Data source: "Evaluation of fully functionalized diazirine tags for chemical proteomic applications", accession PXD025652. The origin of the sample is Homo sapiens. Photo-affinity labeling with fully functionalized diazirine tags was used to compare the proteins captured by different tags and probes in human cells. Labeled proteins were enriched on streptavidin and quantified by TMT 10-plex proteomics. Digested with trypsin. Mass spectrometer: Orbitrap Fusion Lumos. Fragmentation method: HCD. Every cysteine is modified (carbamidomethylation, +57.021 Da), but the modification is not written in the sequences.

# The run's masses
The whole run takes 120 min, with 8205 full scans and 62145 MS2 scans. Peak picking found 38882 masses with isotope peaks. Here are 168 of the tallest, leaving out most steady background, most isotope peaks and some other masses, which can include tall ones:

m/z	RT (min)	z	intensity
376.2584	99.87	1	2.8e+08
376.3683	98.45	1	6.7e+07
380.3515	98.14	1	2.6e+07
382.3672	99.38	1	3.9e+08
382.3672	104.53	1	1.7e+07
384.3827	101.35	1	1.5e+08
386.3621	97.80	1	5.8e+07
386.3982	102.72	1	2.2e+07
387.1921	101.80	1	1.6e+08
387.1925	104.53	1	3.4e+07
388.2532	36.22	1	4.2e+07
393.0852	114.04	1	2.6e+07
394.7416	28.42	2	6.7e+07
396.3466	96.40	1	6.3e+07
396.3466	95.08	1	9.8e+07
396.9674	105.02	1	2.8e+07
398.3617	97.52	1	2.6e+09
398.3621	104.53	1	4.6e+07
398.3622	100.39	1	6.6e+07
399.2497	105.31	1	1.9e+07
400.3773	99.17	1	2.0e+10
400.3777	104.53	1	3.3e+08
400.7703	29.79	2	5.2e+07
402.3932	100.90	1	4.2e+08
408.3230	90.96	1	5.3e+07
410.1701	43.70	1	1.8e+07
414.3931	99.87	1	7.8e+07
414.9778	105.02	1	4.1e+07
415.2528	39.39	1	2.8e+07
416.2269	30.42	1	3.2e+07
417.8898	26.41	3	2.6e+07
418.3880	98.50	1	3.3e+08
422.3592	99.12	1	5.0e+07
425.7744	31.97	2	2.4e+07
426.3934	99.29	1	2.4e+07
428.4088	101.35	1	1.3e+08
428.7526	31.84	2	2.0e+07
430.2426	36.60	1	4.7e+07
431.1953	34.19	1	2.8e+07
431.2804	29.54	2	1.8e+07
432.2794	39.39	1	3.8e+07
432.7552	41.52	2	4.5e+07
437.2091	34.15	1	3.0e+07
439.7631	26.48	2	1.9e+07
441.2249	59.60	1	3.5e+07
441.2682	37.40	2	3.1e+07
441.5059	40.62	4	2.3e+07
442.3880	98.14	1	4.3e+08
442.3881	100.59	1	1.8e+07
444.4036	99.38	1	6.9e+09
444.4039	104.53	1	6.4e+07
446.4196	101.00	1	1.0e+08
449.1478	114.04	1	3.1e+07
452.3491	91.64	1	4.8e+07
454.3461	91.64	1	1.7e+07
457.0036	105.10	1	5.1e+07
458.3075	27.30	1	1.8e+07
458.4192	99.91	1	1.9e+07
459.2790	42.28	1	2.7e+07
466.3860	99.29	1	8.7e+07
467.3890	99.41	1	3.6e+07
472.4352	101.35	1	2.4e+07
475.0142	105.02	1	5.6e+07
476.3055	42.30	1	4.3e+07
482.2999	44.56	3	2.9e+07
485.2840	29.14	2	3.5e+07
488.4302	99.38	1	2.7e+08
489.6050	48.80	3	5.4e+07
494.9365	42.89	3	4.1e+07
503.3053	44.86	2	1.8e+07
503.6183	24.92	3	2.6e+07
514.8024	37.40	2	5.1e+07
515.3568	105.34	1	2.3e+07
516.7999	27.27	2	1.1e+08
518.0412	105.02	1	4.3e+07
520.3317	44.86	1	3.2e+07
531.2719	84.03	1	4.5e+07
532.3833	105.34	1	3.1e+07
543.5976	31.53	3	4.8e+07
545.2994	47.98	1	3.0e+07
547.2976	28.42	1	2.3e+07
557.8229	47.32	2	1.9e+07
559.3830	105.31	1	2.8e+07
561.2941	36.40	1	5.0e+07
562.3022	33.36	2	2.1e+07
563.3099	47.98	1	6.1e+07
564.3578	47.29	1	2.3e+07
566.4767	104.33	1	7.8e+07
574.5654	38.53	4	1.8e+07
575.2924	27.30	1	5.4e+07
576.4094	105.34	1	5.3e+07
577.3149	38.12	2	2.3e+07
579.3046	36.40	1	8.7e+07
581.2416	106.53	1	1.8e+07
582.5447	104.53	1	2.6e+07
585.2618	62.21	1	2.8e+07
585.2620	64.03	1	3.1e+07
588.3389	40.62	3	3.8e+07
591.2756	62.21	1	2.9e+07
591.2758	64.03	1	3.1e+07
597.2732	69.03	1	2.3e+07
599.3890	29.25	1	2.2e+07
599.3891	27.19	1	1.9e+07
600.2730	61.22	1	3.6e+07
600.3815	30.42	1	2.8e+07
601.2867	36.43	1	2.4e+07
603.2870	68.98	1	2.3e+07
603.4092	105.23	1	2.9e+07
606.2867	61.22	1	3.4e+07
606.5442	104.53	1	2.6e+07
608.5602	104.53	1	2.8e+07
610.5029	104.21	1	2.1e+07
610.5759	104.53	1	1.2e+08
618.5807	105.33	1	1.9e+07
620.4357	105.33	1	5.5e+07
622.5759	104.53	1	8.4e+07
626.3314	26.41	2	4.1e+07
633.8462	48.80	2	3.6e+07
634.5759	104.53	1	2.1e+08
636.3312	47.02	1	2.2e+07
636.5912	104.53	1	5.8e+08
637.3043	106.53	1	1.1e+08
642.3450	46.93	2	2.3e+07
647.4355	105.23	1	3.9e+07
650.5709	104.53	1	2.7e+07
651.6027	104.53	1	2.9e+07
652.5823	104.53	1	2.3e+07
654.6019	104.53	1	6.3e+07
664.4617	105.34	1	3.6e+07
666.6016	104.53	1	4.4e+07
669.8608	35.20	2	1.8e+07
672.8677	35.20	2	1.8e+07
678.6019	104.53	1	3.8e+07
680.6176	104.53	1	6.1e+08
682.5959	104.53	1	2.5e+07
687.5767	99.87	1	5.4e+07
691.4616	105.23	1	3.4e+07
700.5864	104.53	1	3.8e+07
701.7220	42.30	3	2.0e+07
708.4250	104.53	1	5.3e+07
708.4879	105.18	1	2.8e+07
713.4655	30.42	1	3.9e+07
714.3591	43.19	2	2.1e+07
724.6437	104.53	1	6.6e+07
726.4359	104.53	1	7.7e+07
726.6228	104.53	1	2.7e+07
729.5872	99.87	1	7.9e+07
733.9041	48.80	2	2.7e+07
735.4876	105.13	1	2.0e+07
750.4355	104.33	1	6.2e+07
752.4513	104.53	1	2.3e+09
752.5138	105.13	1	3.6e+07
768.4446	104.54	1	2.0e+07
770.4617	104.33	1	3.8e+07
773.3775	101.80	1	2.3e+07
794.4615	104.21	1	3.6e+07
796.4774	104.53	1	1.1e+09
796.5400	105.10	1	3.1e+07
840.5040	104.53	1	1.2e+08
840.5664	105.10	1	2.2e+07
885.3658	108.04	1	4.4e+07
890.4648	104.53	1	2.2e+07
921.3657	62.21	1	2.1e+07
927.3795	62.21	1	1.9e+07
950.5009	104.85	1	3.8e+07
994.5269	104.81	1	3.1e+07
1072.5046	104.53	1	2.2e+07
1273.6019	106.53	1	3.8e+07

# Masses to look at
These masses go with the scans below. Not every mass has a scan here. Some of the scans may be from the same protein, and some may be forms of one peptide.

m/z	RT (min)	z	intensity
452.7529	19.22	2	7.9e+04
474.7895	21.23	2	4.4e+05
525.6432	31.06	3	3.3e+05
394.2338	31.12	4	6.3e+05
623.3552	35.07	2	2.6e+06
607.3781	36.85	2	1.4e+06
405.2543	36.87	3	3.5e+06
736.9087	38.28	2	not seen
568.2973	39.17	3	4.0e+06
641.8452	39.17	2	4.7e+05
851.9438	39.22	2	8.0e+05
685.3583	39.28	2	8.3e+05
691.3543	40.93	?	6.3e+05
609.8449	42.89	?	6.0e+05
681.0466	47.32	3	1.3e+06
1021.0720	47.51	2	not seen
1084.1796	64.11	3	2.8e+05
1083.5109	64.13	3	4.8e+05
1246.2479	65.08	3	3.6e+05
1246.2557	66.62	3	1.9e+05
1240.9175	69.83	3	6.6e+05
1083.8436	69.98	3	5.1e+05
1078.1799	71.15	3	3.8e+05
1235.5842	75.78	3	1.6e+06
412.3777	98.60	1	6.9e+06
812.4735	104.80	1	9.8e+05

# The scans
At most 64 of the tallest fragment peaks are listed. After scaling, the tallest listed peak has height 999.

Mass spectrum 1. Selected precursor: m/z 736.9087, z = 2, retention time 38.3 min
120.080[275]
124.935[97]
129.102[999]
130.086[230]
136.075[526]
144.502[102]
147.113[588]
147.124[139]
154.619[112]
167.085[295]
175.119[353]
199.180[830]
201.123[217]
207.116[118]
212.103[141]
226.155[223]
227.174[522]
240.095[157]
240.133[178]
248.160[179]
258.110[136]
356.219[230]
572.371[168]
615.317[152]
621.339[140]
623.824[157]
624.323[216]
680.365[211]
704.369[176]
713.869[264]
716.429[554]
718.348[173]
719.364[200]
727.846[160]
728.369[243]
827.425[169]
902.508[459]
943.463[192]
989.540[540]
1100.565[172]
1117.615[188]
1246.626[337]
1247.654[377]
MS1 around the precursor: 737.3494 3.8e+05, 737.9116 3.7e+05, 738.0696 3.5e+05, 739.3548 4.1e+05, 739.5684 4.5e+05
Peak labels:
- 147.113: y1+
- 248.160: y2+
- 572.371: y5+
- 716.429: y7+
- 902.508: y8+
- 989.540: y9+
- 623.824: y11++
- 680.365: y12++
- 227.174: b2+
- 356.219: b3+
- 129.102: y1-H2O+
- 130.086: y1-NH3+
- 1100.565: y10-NH3+
- 615.317: y11-NH3++
- 199.180: a2+
- 201.123: int VT
- 226.155: int PK
- 240.095: int EQ-H2O
- 258.110: int EQ
- 624.323: y11++ 13C
Leading candidate: IIEQSWGSPKVTK 99%

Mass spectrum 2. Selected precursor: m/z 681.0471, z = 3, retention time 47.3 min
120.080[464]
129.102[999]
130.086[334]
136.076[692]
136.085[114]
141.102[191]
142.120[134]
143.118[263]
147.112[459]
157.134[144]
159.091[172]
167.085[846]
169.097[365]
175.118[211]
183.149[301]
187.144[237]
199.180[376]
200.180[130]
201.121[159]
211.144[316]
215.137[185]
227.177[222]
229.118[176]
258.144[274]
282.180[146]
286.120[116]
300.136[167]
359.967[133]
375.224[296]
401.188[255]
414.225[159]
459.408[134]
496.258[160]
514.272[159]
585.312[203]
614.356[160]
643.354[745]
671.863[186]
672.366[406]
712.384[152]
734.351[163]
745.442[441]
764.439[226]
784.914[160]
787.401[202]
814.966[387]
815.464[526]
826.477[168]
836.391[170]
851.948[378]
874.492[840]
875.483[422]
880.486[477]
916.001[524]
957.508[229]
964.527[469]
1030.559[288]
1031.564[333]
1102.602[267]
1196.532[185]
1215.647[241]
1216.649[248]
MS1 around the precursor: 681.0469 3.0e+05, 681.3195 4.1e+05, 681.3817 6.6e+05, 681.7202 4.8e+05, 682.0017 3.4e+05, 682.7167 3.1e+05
Peak labels:
- 147.112: y1+
- 375.224: y3+
- 745.442: y7+
- 874.492: y8+
- 1030.559: y10+
- 1215.647: y12+
- 764.439: y15++
- 814.966: y16++
- 880.486: y17++
- 916.001: y18++
- 964.527: y19++
- 643.354: y19+++
- 211.144: b2+
- 282.180: b3+
- 514.272: b5+
- 826.477: b8+
- 129.102: y1-H2O+
- 130.086: y1-NH3+
- 258.144: y2-H2O+
- 496.258: b5-H2O+
- 183.149: a2+
- 300.136: int PAM
- 815.464: y16++ 13C
- 1031.564: y10+ 13C
- 1216.649: y12+ 13C
Leading candidate: IPAMTIAKNAGVEGSLIVEK 99%

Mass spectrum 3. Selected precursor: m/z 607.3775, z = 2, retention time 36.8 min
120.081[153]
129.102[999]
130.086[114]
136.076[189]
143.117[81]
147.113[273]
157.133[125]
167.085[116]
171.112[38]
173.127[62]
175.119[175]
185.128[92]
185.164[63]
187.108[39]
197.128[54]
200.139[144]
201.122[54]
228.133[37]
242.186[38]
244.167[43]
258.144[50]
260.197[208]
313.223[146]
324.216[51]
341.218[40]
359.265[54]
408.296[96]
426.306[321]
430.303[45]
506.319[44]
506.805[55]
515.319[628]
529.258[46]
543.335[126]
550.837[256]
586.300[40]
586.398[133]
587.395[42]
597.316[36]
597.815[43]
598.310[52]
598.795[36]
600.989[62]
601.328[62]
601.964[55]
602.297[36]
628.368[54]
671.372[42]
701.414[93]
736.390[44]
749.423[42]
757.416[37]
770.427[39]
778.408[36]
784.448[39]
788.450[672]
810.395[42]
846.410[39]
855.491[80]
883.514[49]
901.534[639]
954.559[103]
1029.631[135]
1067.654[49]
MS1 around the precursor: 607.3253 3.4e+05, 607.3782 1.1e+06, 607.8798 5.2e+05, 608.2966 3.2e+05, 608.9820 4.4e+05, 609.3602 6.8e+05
Peak labels:
- 147.113: y1+
- 260.197: y2+
- 359.265: y3+
- 430.303: y4+
- 586.398: y6+
- 701.414: y7+
- 788.450: y8+
- 901.534: y9+
- 1029.631: y10+
- 515.319: y10++
- 550.837: y11++
- 185.128: b2+
- 313.223: b3+
- 426.306: b4+
- 628.368: b6+
- 784.448: b8+
- 855.491: b9+
- 954.559: b10+
- 1067.654: b11+
- 129.102: y1-H2O+
- 130.086: y1-NH3+
- 242.186: y2-H2O+
- 506.805: y10-NH3++
- 408.296: b4-H2O+
- 157.133: a2+
- 143.117: int VA-CO
- 171.112: int VA
- 173.127: int LS-CO
- 200.139: int AK
- 201.122: int LS
- 228.133: int GVA
Leading candidate: LAKLSDGVAVLK 99%

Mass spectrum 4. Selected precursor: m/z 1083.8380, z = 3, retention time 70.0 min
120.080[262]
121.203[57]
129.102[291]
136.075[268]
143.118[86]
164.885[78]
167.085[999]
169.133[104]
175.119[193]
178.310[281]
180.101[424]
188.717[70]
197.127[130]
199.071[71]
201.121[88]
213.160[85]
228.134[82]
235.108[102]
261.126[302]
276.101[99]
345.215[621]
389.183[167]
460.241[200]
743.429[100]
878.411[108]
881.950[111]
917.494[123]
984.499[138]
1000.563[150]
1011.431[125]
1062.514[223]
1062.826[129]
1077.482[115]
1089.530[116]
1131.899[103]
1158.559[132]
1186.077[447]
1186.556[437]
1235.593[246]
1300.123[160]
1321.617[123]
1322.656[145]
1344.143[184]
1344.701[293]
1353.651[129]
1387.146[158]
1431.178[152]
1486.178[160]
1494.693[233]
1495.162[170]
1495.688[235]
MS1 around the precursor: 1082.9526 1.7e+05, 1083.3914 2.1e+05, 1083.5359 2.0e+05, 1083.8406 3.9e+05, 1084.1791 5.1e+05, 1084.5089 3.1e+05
Peak labels:
- 345.215: y3+
- 460.241: y4+
- 743.429: y7+
- 1000.563: y9+
- 1344.701: y12+
- 881.950: y16++
- 1186.077: y22++
- 1235.593: y23++
- 1300.123: y24++
- 1387.146: y26++
- 1494.693: y28++
- 261.126: b2+
- 389.183: b3+
- 129.102: y1-H2O+
- 1486.178: y28-NH3++
- 197.127: b2-CH4SO+
- 120.080: F immonium
- 136.075: Y immonium
Leading candidate: IM[+15.9949]QSSSEVGYDAMAGDFVNMVEKGIIDPTK via the M+1 peak 90%

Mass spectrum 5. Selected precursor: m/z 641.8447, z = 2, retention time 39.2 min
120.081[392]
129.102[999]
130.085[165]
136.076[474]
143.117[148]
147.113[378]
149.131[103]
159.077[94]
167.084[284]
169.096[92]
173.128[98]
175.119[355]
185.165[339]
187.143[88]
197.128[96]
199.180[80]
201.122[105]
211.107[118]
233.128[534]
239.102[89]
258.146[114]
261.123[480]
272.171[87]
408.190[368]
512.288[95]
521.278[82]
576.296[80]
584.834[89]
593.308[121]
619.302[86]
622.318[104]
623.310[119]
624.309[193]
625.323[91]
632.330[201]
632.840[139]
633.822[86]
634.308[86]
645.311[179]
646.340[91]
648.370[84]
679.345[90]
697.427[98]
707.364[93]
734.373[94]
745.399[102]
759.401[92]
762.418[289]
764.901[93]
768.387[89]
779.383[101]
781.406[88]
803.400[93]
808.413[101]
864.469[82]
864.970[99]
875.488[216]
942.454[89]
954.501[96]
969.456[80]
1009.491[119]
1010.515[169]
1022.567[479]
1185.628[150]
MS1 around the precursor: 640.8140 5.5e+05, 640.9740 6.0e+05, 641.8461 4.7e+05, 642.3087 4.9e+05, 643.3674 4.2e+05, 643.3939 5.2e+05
Peak labels:
- 147.113: y1+
- 648.370: y6+
- 762.418: y7+
- 875.488: y8+
- 1022.567: y9+
- 1185.628: y10+
- 593.308: y10++
- 261.123: b2+
- 408.190: b3+
- 521.278: b4+
- 129.102: y1-H2O+
- 130.085: y1-NH3+
- 258.146: y2-NH3+
- 745.399: y7-NH3+
- 233.128: a2+
- 632.840: parent-H2O++
- 120.081: F immonium
- 136.076: Y immonium
Leading candidate: PYFINTSKGQK 99%

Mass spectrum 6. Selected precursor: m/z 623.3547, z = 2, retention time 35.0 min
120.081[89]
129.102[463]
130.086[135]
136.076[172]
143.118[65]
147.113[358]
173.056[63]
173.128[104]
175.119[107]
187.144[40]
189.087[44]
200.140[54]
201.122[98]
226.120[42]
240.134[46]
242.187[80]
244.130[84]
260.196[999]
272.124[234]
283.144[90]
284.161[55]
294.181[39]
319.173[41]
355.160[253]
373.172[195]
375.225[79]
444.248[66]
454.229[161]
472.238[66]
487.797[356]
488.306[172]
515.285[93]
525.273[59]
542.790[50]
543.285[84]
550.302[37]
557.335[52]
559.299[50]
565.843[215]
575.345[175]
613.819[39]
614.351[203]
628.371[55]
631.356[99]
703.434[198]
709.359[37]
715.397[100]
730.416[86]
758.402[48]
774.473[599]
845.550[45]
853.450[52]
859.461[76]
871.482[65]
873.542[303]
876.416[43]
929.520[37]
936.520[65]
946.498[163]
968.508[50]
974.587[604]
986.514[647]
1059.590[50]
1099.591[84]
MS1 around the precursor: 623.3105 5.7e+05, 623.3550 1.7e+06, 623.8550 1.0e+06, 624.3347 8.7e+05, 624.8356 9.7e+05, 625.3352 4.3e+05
Peak labels:
- 147.113: y1+
- 260.196: y2+
- 375.225: y3+
- 488.306: y4+
- 575.345: y5+
- 703.434: y6+
- 774.473: y7+
- 873.542: y8+
- 974.587: y9+
- 487.797: y9++
- 565.843: y11++
- 173.056: b2+
- 272.124: b3+
- 373.172: b4+
- 472.238: b5+
- 758.402: b8+
- 871.482: b9+
- 986.514: b10+
- 1099.591: b11+
- 550.302: b11++
- 129.102: y1-H2O+
- 130.086: y1-NH3+
- 242.187: y2-H2O+
- 557.335: y5-H2O+
- 355.160: b4-H2O+
- 454.229: b5-H2O+
- 525.273: b6-H2O+
- 968.508: b10-H2O+
- 244.130: a3+
- 444.248: a5+
- 614.351: parent-H2O++
- 173.128: int VT-CO
- 200.140: int AK
- 201.122: int VT
Leading candidate: DGVTVAKSIDLK 99%

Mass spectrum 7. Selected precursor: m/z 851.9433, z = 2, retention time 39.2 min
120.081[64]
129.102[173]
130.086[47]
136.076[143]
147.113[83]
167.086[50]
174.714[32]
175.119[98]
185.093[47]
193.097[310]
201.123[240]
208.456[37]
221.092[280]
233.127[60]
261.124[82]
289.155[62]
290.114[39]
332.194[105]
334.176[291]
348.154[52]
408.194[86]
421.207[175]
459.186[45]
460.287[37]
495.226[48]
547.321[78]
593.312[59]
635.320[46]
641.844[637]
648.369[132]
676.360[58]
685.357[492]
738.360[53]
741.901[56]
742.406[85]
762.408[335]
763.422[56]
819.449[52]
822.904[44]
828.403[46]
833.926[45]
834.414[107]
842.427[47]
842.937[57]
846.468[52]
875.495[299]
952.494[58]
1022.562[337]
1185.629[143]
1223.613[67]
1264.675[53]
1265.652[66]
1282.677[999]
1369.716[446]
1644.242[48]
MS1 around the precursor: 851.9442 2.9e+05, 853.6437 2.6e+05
Relative to scan 5, this peptide measures about 420.20 Da heavier. Shared peaks include scan 5's y1+, y6+, y7+, y8+, y9+, y10+ and y10++. Shifted by that mass: scan 5's b3+ to 828.403 (b7+ here).
Peak labels:
- 147.113: y1+
- 332.194: y3+
- 460.287: y4+
- 547.321: y5+
- 648.369: y6+
- 762.408: y7+
- 875.495: y8+
- 1022.562: y9+
- 1185.629: y10+
- 593.312: y10++
- 1282.677: y11+
- 641.844: y11++
- 1369.716: y12+
- 685.357: y12++
- 741.901: y13++
- 221.092: b2+
- 334.176: b3+
- 421.207: b4+
- 828.403: b7+
- 129.102: y1-H2O+
- 130.086: y1-NH3+
- 1264.675: y11-H2O+
- 1265.652: y11-NH3+
- 676.360: y12-H2O++
- 193.097: a2+
- 842.937: parent-H2O++
- 185.093: int SP
- 201.123: int IS
- 233.127: int PY-CO
- 261.124: int PY
- 348.154: int SPY
- 408.194: int PYF
- 495.226: int SPYF
- 635.320: int PYFIN
- 120.081: F immonium
- 136.076: Y immonium
- 742.406: y13++ 13C
Leading candidate: GYISPYFINTSKGQK 99%

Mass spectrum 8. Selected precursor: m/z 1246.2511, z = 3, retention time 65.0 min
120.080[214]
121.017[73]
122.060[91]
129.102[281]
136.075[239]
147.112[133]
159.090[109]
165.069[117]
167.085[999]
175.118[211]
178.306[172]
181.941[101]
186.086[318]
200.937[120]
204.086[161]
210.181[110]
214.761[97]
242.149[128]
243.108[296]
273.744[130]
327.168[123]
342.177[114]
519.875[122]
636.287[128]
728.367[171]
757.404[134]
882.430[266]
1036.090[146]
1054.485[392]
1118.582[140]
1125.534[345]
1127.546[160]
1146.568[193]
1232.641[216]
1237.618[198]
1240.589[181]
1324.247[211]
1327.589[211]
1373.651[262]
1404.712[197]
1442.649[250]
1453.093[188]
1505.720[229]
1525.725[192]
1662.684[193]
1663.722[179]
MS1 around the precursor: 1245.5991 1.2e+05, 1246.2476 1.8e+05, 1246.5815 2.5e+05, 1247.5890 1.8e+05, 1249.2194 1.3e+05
Peak labels:
- 147.112: y1+
- 882.430: y7+
- 1054.485: y9+
- 1125.534: y10+
- 1327.589: y12+
- 1442.649: y13+
- 1662.684: y15+
- 186.086: b2+
- 243.108: b3+
- 342.177: b4+
- 728.367: b8+
- 129.102: y1-H2O+
- 1240.589: parent-NH3+++
- 120.080: F immonium
- 136.075: Y immonium
Leading candidate: NAGVEGSLIVEKIM[+15.9949]QSSSEVGYDAMAGDFVNM[+15.9949]VEK 90%

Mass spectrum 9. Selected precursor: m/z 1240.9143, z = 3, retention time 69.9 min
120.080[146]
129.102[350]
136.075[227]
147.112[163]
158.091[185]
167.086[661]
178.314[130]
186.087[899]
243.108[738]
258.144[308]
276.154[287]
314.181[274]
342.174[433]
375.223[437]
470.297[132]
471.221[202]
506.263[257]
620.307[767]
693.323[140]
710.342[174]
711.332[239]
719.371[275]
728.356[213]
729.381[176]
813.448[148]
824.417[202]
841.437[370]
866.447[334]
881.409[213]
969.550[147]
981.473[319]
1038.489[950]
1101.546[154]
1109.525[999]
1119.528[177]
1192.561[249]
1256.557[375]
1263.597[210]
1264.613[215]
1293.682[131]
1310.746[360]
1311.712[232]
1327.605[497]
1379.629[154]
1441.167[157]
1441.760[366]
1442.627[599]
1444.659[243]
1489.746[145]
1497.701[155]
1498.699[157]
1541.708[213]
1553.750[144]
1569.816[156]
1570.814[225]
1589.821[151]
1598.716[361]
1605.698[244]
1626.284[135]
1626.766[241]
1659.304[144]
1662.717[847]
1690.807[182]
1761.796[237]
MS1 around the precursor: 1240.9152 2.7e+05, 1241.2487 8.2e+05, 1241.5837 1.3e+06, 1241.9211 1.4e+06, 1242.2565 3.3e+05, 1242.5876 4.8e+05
Compared with scan 8, this peptide measures about 16.01 Da lighter. Recurring here: scan 8's b2+, b3+, b4+, b8+, y1+, y12+, y13+ and y15+. Moved by the same mass: scan 8's y9+ to 1038.489, y10+ to 1109.525.
Peak labels:
- 147.112: y1+
- 276.154: y2+
- 375.223: y3+
- 506.263: y4+
- 620.307: y5+
- 719.371: y6+
- 866.447: y7+
- 981.473: y8+
- 1038.489: y9+
- 1109.525: y10+
- 1256.557: y11+
- 1327.605: y12+
- 1442.627: y13+
- 1605.698: y14+
- 1662.717: y15+
- 1761.796: y16+
- 881.409: y16++
- 1553.750: y28++
- 186.087: b2+
- 243.108: b3+
- 342.174: b4+
- 471.221: b5+
- 728.356: b8+
- 841.437: b9+
- 1310.746: b13+
- 1441.760: b14+
- 1569.816: b15+
- 129.102: y1-H2O+
- 258.144: y2-H2O+
- 1192.561: y11-CH4SO+
- 1263.597: y12-CH4SO+
- 1598.716: y15-CH4SO+
- 710.342: b8-H2O+
- 711.332: b8-NH3+
- 824.417: b9-NH3+
- 1293.682: b13-NH3+
- 158.091: a2+
- 314.181: a4+
- 813.448: a9+
- 470.297: int IVEK
- 120.080: F immonium
- 136.075: Y immonium
- 1570.814: b15+ 13C
Leading candidate: NAGVEGSLIVEKIMQSSSEVGYDAM[+15.9949]AGDFVNMVEK 99%

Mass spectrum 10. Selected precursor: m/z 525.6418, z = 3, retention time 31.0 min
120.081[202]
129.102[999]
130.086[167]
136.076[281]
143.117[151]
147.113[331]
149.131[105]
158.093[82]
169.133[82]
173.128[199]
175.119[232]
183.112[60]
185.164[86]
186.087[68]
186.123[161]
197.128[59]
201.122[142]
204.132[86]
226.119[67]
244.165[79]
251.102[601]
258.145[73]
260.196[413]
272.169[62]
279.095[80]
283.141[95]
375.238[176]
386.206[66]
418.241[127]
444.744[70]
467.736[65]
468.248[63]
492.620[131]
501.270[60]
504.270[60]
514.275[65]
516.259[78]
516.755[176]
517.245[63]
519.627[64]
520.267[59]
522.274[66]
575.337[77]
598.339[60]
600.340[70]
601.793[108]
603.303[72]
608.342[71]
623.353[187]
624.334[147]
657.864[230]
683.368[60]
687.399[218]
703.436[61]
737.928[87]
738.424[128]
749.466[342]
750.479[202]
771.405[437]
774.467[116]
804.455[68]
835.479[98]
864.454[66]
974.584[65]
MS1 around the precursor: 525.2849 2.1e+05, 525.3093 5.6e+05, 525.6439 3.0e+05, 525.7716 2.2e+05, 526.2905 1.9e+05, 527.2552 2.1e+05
Peak labels:
- 147.113: y1+
- 260.196: y2+
- 575.337: y5+
- 703.436: y6+
- 774.467: y7+
- 974.584: y9+
- 623.353: y12++
- 687.399: y13++
- 737.928: y14++
- 201.122: b2+
- 501.270: b5+
- 600.340: b6+
- 657.864: b13++
- 129.102: y1-H2O+
- 130.086: y1-NH3+
- 183.112: b2-H2O+
- 683.368: b7-H2O+
- 173.128: a2+
- 519.627: parent-NH3+++
- 258.145: int GVT
- 738.424: y14++ 13C
Leading candidate: VTKDGVTVAKSIDLK via the M+1 peak 99%

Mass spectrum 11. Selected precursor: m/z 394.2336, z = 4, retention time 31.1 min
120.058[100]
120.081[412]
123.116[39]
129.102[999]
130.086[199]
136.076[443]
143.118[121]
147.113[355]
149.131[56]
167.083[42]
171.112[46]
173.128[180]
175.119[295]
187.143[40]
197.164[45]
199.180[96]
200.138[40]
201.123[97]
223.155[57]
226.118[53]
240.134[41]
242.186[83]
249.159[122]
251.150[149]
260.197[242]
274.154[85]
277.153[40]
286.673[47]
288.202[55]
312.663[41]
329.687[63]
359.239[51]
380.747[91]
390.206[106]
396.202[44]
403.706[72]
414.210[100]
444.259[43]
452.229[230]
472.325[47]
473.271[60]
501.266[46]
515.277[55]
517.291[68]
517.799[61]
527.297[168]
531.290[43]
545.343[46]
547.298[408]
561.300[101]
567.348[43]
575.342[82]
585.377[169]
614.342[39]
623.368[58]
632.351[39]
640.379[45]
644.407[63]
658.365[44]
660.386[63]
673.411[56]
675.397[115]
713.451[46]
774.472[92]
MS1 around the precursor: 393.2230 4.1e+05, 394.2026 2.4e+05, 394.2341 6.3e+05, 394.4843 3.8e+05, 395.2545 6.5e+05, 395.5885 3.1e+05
Compared with scan 6, the neutral mass is about 328.21 Da heavier. Recurring here: scan 6's y1+, y2+, y5+ and y7+. Shifted by that mass: scan 6's b2+ to 501.266 (b5+ here).
Peak labels:
- 147.113: y1+
- 260.197: y2+
- 575.342: y5+
- 774.472: y7+
- 201.123: b2+
- 501.266: b5+
- 129.102: y1-H2O+
- 130.086: y1-NH3+
- 242.186: y2-H2O+
- 173.128: a2+
- 473.271: a5+
Leading candidate: VTKDGVTVAKSIDLK 99%

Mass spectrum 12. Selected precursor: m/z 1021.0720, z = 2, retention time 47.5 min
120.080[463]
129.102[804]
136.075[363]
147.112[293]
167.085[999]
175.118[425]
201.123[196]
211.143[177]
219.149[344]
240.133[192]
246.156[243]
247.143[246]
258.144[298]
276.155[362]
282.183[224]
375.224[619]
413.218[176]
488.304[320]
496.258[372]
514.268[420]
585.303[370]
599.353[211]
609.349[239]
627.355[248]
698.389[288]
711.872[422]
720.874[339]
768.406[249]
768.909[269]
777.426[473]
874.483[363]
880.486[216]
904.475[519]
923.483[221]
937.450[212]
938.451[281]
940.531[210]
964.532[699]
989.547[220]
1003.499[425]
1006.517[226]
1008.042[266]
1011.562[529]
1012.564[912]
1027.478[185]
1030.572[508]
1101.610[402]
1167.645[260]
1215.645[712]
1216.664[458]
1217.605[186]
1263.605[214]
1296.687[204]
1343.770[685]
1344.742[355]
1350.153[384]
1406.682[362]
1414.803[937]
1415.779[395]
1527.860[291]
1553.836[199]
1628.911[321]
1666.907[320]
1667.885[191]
Same neutral mass as scan 2, at another charge and at about the same time. Recurring here: scan 2's b5+, y1+, y3+, y8+, y10+, y12+, y17++ and y19++.
Peak labels:
- 147.112: y1+
- 276.155: y2+
- 375.224: y3+
- 488.304: y4+
- 874.483: y8+
- 1030.572: y10+
- 1101.610: y11+
- 1215.645: y12+
- 1343.770: y13+
- 1414.803: y14+
- 1527.860: y15+
- 1628.911: y16+
- 880.486: y17++
- 964.532: y19++
- 211.143: b2+
- 282.183: b3+
- 413.218: b4+
- 514.268: b5+
- 627.355: b6+
- 698.389: b7+
- 940.531: b9+
- 1011.562: b10+
- 1167.645: b12+
- 1296.687: b13+
- 720.874: b15++
- 1553.836: b16+
- 777.426: b16++
- 1666.907: b17+
- 129.102: y1-H2O+
- 258.144: y2-H2O+
- 496.258: b5-H2O+
- 609.349: b6-H2O+
- 711.872: b15-H2O++
- 768.406: b16-H2O++
- 768.909: b16-NH3++
- 599.353: a6+
- 1012.564: parent-NH3++
- 201.123: int SL
- 585.303: int PAMTIA
Leading candidate: IPAMTIAKNAGVEGSLIVEK 99%

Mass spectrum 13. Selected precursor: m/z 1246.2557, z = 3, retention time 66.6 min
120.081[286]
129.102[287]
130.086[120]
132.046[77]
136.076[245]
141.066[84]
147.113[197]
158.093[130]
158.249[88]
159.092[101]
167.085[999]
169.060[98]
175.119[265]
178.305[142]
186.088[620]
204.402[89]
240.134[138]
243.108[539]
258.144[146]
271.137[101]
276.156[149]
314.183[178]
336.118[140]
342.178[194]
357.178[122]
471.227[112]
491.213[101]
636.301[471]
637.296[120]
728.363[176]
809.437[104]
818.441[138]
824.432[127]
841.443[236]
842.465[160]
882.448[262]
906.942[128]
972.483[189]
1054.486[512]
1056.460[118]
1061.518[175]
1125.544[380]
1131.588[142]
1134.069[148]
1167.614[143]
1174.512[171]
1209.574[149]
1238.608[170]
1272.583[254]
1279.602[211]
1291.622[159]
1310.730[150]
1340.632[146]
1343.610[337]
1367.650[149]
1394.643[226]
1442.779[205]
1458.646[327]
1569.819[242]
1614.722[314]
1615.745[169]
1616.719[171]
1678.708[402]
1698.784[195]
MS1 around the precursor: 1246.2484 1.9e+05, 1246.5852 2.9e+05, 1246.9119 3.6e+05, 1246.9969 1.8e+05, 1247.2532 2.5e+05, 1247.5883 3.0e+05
Same precursor as scan 8, but 2 min later. A modification may sit on another residue here, which would move the fragments between the two sites. The peaks in common include scan 8's b2+, b3+, b4+, b8+, y1+, y7+, y9+ and y10+.
Peak labels:
- 147.113: y1+
- 276.156: y2+
- 636.301: y5+
- 882.448: y7+
- 1054.486: y9+
- 1125.544: y10+
- 1272.583: y11+
- 1343.610: y12+
- 1458.646: y13+
- 1678.708: y15+
- 186.088: b2+
- 243.108: b3+
- 342.178: b4+
- 471.227: b5+
- 728.363: b8+
- 841.443: b9+
- 1310.730: b13+
- 1569.819: b15+
- 129.102: y1-H2O+
- 130.086: y1-NH3+
- 258.144: y2-H2O+
- 818.441: y7-CH4SO+
- 1279.602: y12-CH4SO+
- 1614.722: y15-CH4SO+
- 169.060: b2-NH3+
- 158.093: a2+
- 314.183: a4+
- 336.118: int GYD
- 357.178: int AGVE
- 120.081: F immonium
- 136.076: Y immonium
Leading candidate: NAGVEGSLIVEKIMQSSSEVGYDAM[+15.9949]AGDFVNM[+15.9949]VEK 99%

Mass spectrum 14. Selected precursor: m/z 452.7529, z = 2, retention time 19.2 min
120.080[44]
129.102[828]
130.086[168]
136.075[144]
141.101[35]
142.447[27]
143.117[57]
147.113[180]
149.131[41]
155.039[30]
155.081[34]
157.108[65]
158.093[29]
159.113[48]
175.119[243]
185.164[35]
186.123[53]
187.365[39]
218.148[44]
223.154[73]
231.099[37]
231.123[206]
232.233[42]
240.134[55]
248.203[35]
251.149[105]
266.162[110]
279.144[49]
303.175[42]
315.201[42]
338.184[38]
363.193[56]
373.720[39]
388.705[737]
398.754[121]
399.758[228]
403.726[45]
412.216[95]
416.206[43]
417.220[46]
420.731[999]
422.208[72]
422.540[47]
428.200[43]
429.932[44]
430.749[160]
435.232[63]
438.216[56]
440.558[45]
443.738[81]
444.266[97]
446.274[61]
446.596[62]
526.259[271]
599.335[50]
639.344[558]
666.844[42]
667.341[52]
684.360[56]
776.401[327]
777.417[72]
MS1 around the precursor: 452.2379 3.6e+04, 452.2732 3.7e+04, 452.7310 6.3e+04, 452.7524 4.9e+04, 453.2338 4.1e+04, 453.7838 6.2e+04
Peak labels:
- 175.119: y1+
- 363.193: y3+
- 526.259: y4+
- 639.344: y5+
- 776.401: y6+
- 388.705: y6++
- 266.162: b2+
- 157.108: y1-H2O+
- 158.093: y1-NH3+
- 136.075: Y immonium
Leading candidate: KHLYSTR 95%

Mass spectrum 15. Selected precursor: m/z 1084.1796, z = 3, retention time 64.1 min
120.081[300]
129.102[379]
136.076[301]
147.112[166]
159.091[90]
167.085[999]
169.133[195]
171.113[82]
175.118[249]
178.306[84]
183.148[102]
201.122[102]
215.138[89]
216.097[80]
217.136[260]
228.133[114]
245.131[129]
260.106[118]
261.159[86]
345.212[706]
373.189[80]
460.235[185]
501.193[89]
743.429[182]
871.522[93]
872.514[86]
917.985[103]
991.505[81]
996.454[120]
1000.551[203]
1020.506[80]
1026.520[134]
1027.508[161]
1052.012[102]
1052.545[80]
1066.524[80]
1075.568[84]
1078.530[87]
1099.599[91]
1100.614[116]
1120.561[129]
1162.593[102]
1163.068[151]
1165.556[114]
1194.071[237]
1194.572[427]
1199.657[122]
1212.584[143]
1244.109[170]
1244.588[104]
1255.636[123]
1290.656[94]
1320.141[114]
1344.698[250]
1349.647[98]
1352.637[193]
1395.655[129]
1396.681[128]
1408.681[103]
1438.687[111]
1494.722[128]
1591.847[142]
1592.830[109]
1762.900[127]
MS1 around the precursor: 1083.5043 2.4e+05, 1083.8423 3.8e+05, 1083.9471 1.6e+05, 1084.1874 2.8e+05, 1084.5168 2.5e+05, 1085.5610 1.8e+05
Peak labels:
- 147.112: y1+
- 345.212: y3+
- 460.235: y4+
- 743.429: y7+
- 871.522: y8+
- 1000.551: y9+
- 1344.698: y12+
- 1762.900: y16+
- 1026.520: y19++
- 1165.556: y21++
- 1194.071: y22++
- 1438.687: y27++
- 245.131: b2+
- 373.189: b3+
- 129.102: y1-H2O+
- 217.136: a2+
- 120.081: F immonium
- 136.076: Y immonium
- 1194.572: y22++ 13C
Leading candidate: IMQSSSEVGYDAM[+15.9949]AGDFVNMVEKGIIDPTK via the M+2 peak 90%

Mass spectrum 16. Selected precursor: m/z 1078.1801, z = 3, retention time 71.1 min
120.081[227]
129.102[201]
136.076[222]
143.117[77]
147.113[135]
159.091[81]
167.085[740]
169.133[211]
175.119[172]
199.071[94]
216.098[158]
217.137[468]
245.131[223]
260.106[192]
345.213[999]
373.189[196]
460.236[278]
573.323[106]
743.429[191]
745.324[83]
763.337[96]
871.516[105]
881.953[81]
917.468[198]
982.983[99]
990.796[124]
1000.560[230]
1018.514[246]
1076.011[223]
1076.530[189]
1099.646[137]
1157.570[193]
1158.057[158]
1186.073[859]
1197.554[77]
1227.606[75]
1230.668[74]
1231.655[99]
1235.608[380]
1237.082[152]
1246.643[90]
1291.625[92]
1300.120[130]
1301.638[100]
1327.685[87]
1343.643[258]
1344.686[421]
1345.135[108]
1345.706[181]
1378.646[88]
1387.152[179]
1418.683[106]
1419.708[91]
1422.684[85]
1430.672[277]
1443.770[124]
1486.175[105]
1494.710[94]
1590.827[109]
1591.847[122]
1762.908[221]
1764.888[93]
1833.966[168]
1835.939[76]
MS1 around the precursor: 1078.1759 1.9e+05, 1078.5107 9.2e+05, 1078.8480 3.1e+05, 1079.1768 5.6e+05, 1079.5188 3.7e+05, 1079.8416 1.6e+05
Peak labels:
- 147.113: y1+
- 345.213: y3+
- 460.236: y4+
- 573.323: y5+
- 743.429: y7+
- 871.516: y8+
- 1000.560: y9+
- 1099.646: y10+
- 1230.668: y11+
- 1443.770: y13+
- 1590.827: y14+
- 1762.908: y16+
- 881.953: y16++
- 1833.966: y17+
- 917.468: y17++
- 982.983: y18++
- 1018.514: y19++
- 1076.011: y20++
- 1157.570: y21++
- 1186.073: y22++
- 1235.608: y23++
- 1300.120: y24++
- 1343.643: y25++
- 1430.672: y27++
- 1494.710: y28++
- 245.131: b2+
- 373.189: b3+
- 763.337: b7+
- 1387.152: b26++
- 129.102: y1-H2O+
- 1327.685: y12-NH3+
- 1291.625: y24-NH3++
- 1486.175: y28-NH3++
- 745.324: b7-H2O+
- 1378.646: b26-NH3++
- 217.137: a2+
- 216.098: int QS
- 260.106: int MQ
- 120.081: F immonium
- 136.076: Y immonium
Leading candidate: IMQSSSEVGYDAMAGDFVNMVEKGIIDPTK 99%

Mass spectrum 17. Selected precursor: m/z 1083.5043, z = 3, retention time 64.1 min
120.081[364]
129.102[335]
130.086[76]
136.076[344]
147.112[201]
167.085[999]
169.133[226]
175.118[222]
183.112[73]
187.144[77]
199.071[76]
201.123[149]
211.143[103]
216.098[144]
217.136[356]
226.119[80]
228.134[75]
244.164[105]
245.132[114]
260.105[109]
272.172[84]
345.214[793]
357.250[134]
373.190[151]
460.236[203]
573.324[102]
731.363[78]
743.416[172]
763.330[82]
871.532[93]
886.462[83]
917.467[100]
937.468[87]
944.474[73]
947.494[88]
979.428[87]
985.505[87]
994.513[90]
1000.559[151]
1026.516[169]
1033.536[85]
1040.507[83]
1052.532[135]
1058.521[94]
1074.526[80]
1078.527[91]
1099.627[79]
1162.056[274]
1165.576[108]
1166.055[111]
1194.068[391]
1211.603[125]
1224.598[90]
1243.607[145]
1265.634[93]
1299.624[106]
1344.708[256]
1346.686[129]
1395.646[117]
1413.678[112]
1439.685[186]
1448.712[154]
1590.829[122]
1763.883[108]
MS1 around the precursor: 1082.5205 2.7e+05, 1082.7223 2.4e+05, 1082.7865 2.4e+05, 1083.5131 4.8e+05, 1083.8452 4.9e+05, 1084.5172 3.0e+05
Against scan 16, the neutral mass is about 15.97 Da heavier. The peaks in common include scan 16's y4+, y5+, y7+, y8+, y9+, y10+, y14+ and y17++. Moved by the same mass, divided by the ion's charge: scan 16's y19++ to 1026.516, y21++ to 1165.576, y22++ to 1194.068, y23++ to 1243.607.
Peak labels:
- 147.112: y1+
- 345.214: y3+
- 460.236: y4+
- 573.324: y5+
- 743.416: y7+
- 871.532: y8+
- 1000.559: y9+
- 1099.627: y10+
- 1344.708: y12+
- 1590.829: y14+
- 917.467: y17++
- 1026.516: y19++
- 1165.576: y21++
- 1194.068: y22++
- 1243.607: y23++
- 245.132: b2+
- 373.190: b3+
- 763.330: b7+
- 129.102: y1-H2O+
- 130.086: y1-NH3+
- 994.513: y19-CH4SO++
- 1211.603: y23-CH4SO++
- 1299.624: y24-NH3++
- 217.136: a2+
- 216.098: int QS
- 260.105: int MQ
- 120.081: F immonium
- 136.076: Y immonium
Leading candidate: IMQSSSEVGYDAM[+15.9949]AGDFVNMVEKGIIDPTK 98%

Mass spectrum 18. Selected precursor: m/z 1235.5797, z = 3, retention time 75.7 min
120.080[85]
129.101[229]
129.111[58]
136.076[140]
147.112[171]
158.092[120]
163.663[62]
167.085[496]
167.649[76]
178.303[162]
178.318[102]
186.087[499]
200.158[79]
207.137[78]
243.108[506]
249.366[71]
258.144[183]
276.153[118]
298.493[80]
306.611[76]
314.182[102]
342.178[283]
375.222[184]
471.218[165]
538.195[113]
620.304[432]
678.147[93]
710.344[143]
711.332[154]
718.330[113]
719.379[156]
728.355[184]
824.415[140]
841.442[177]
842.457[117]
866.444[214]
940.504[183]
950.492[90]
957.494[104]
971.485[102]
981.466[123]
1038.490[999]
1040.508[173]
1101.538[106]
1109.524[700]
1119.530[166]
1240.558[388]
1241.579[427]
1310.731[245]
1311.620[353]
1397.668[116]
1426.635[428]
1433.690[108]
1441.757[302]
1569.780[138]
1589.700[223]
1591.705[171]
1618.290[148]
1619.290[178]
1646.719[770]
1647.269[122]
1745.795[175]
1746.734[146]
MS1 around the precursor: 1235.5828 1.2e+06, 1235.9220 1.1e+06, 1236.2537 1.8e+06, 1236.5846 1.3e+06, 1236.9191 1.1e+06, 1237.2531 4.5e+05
Compared with scan 9, the neutral mass is about 16.00 Da lighter. The peaks in common include scan 9's y2+, y3+, y5+, y6+, y7+, y8+, y9+ and y10+. Shifted by that mass: that scan's y11+ to 1240.558, y12+ to 1311.620, y13+ to 1426.635, y14+ to 1589.700, y15+ to 1646.719.
Peak labels:
- 147.112: y1+
- 276.153: y2+
- 375.222: y3+
- 620.304: y5+
- 719.379: y6+
- 866.444: y7+
- 981.466: y8+
- 1038.490: y9+
- 1109.524: y10+
- 1240.558: y11+
- 1311.620: y12+
- 1426.635: y13+
- 1589.700: y14+
- 1646.719: y15+
- 1745.795: y16+
- 186.087: b2+
- 243.108: b3+
- 342.178: b4+
- 471.218: b5+
- 728.355: b8+
- 841.442: b9+
- 940.504: b10+
- 1310.731: b13+
- 1441.757: b14+
- 129.101: y1-H2O+
- 258.144: y2-H2O+
- 710.344: b8-H2O+
- 711.332: b8-NH3+
- 824.415: b9-NH3+
- 971.485: b19-H2O++
- 158.092: a2+
- 314.182: a4+
- 120.080: F immonium
- 136.076: Y immonium
Leading candidate: NAGVEGSLIVEKIMQSSSEVGYDAMAGDFVNMVEK 99%

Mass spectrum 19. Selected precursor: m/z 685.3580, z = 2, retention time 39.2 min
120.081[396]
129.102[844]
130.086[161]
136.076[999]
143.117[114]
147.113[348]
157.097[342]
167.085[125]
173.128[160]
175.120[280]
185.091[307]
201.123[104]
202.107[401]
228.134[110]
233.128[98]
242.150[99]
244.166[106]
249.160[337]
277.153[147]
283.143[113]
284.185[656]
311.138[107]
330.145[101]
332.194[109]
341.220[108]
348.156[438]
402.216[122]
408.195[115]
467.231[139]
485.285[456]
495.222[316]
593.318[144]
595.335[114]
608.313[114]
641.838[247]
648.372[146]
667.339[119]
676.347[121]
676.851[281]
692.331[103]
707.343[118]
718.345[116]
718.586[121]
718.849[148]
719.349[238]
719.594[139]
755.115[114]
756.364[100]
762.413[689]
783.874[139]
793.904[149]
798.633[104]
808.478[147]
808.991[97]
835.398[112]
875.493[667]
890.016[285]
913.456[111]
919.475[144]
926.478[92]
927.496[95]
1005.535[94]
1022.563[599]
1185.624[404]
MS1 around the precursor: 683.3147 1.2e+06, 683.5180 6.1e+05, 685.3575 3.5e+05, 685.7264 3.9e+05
Against scan 5, the neutral mass is about 87.03 Da heavier. Shared peaks include that scan's y1+, y6+, y7+, y8+, y9+, y10+ and y10++. Shifted by that mass: that scan's b2+ to 348.156 (b3+ here), b3+ to 495.222 (b4+ here), b4+ to 608.313 (b5+ here).
Peak labels:
- 147.113: y1+
- 332.194: y3+
- 648.372: y6+
- 762.413: y7+
- 875.493: y8+
- 1022.563: y9+
- 1185.624: y10+
- 593.318: y10++
- 641.838: y11++
- 185.091: b2+
- 348.156: b3+
- 495.222: b4+
- 608.313: b5+
- 129.102: y1-H2O+
- 130.086: y1-NH3+
- 1005.535: y9-NH3+
- 330.145: b3-H2O+
- 157.097: a2+
- 467.231: a4+
- 676.347: parent-H2O++
- 676.851: parent-NH3++
- 228.134: int IN
- 283.143: int YF-CO
- 311.138: int YF
- 408.195: int PYF
- 120.081: F immonium
- 136.076: Y immonium
Leading candidate: SPYFINTSKGQK 99%

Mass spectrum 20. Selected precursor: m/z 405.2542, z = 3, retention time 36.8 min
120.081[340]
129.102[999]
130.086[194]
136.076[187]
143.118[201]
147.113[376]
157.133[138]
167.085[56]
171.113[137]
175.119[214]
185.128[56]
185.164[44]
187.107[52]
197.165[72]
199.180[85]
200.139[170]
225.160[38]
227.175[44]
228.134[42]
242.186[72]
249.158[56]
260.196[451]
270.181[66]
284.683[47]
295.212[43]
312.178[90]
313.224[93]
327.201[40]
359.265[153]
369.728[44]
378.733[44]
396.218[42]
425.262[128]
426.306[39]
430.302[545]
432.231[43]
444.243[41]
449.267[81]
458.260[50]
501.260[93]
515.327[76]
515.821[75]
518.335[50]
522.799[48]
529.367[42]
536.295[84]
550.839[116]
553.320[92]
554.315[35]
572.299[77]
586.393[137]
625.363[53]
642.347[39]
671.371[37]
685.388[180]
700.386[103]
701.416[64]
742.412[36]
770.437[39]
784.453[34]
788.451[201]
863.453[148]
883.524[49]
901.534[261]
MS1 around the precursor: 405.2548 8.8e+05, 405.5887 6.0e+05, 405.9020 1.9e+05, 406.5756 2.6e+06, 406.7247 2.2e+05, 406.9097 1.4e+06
Same neutral mass as scan 3, at another charge and at about the same time. The peaks in common include scan 3's y2+, y3+, y4+, y6+, y7+, y8+, y9+ and y11++.
Peak labels:
- 147.113: y1+
- 260.196: y2+
- 359.265: y3+
- 430.302: y4+
- 529.367: y5+
- 586.393: y6+
- 701.416: y7+
- 788.451: y8+
- 901.534: y9+
- 550.839: y11++
- 185.128: b2+
- 313.224: b3+
- 426.306: b4+
- 685.388: b7+
- 784.453: b8+
- 129.102: y1-H2O+
- 130.086: y1-NH3+
- 242.186: y2-H2O+
- 770.437: y8-H2O+
- 883.524: y9-H2O+
- 295.212: b3-H2O+
- 157.133: a2+
- 143.118: int VA-CO
- 171.113: int VA
- 200.139: int AK
- 228.134: int GVA
- 270.181: int VAV
- 327.201: int GVAV
- 444.243: int KLSD
Leading candidate: LAKLSDGVAVLK 99%

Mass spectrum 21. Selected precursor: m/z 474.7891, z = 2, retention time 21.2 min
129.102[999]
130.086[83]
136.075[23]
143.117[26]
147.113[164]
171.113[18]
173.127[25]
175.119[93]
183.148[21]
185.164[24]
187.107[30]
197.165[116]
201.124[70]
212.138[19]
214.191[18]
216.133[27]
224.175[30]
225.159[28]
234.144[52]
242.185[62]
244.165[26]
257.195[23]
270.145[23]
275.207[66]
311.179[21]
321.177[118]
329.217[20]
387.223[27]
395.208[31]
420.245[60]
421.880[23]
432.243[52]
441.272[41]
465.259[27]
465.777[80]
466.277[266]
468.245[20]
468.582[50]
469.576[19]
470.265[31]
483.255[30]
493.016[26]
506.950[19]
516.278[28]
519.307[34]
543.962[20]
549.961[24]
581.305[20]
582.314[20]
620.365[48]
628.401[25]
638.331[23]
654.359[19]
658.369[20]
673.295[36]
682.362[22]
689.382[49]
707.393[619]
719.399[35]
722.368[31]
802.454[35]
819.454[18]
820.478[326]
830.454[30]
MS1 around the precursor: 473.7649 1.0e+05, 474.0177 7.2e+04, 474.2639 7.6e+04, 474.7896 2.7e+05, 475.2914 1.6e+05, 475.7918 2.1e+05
Peak labels:
- 147.113: y1+
- 234.144: y2+
- 321.177: y3+
- 420.245: y4+
- 519.307: y5+
- 620.365: y6+
- 707.393: y7+
- 820.478: y8+
- 242.185: b2+
- 329.217: b3+
- 628.401: b6+
- 129.102: y1-H2O+
- 130.086: y1-NH3+
- 216.133: y2-H2O+
- 689.382: y7-H2O+
- 224.175: b2-H2O+
- 225.159: b2-NH3+
- 214.191: a2+
- 465.777: parent-H2O++
- 466.277: parent-NH3++
- 173.127: int IS-CO
- 187.107: int VS
- 201.124: int IS
- 387.223: int STVV
Leading candidate: KISTVVSSK 99%

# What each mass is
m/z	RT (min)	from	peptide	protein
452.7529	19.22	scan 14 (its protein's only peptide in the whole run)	KHLYSTR	MRPL18 (rests on one peptide)
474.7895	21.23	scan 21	KISTVVSSK	SRP14
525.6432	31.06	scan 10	VTKDGVTVAKSIDLK via the M+1 peak	HSPD1
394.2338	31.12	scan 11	VTKDGVTVAKSIDLK	HSPD1
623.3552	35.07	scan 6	DGVTVAKSIDLK	HSPD1
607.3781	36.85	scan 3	LAKLSDGVAVLK	HSPD1
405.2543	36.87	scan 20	LAKLSDGVAVLK	HSPD1
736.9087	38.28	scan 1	IIEQSWGSPKVTK	HSPD1
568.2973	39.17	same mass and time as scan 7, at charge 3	GYISPYFINTSKGQK	HSPD1
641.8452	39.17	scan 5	PYFINTSKGQK	HSPD1
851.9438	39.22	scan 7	GYISPYFINTSKGQK	HSPD1
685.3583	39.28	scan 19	SPYFINTSKGQK	HSPD1
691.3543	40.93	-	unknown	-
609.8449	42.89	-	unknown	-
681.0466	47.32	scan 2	IPAMTIAKNAGVEGSLIVEK	HSPD1
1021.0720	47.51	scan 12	IPAMTIAKNAGVEGSLIVEK	HSPD1
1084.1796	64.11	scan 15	IMQSSSEVGYDAM[+15.9949]AGDFVNMVEKGIIDPTK via the M+2 peak	HSPD1
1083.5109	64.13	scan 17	IMQSSSEVGYDAM[+15.9949]AGDFVNMVEKGIIDPTK	HSPD1
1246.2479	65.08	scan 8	NAGVEGSLIVEKIM[+15.9949]QSSSEVGYDAMAGDFVNM[+15.9949]VEK	HSPD1
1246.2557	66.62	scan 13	NAGVEGSLIVEKIMQSSSEVGYDAM[+15.9949]AGDFVNM[+15.9949]VEK	HSPD1
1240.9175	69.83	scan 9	NAGVEGSLIVEKIMQSSSEVGYDAM[+15.9949]AGDFVNMVEK	HSPD1
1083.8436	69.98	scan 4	IM[+15.9949]QSSSEVGYDAMAGDFVNMVEKGIIDPTK via the M+1 peak	HSPD1
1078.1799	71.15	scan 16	IMQSSSEVGYDAMAGDFVNMVEKGIIDPTK	HSPD1
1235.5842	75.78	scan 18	NAGVEGSLIVEKIMQSSSEVGYDAMAGDFVNMVEK	HSPD1
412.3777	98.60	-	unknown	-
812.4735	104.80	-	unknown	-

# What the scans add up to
- Scans 1, 2, 3, 4, 5, 6, 7, 8, 9, 10, 11, 12, 13, 15, 16, 17, 18, 19 and 20: 10 peptides of 60 kDa heat shock protein, mitochondrial (HSPD1, P10809). These scans cover residues 63-87, 222-236, 394-405 and 474-523 of its 573 residues.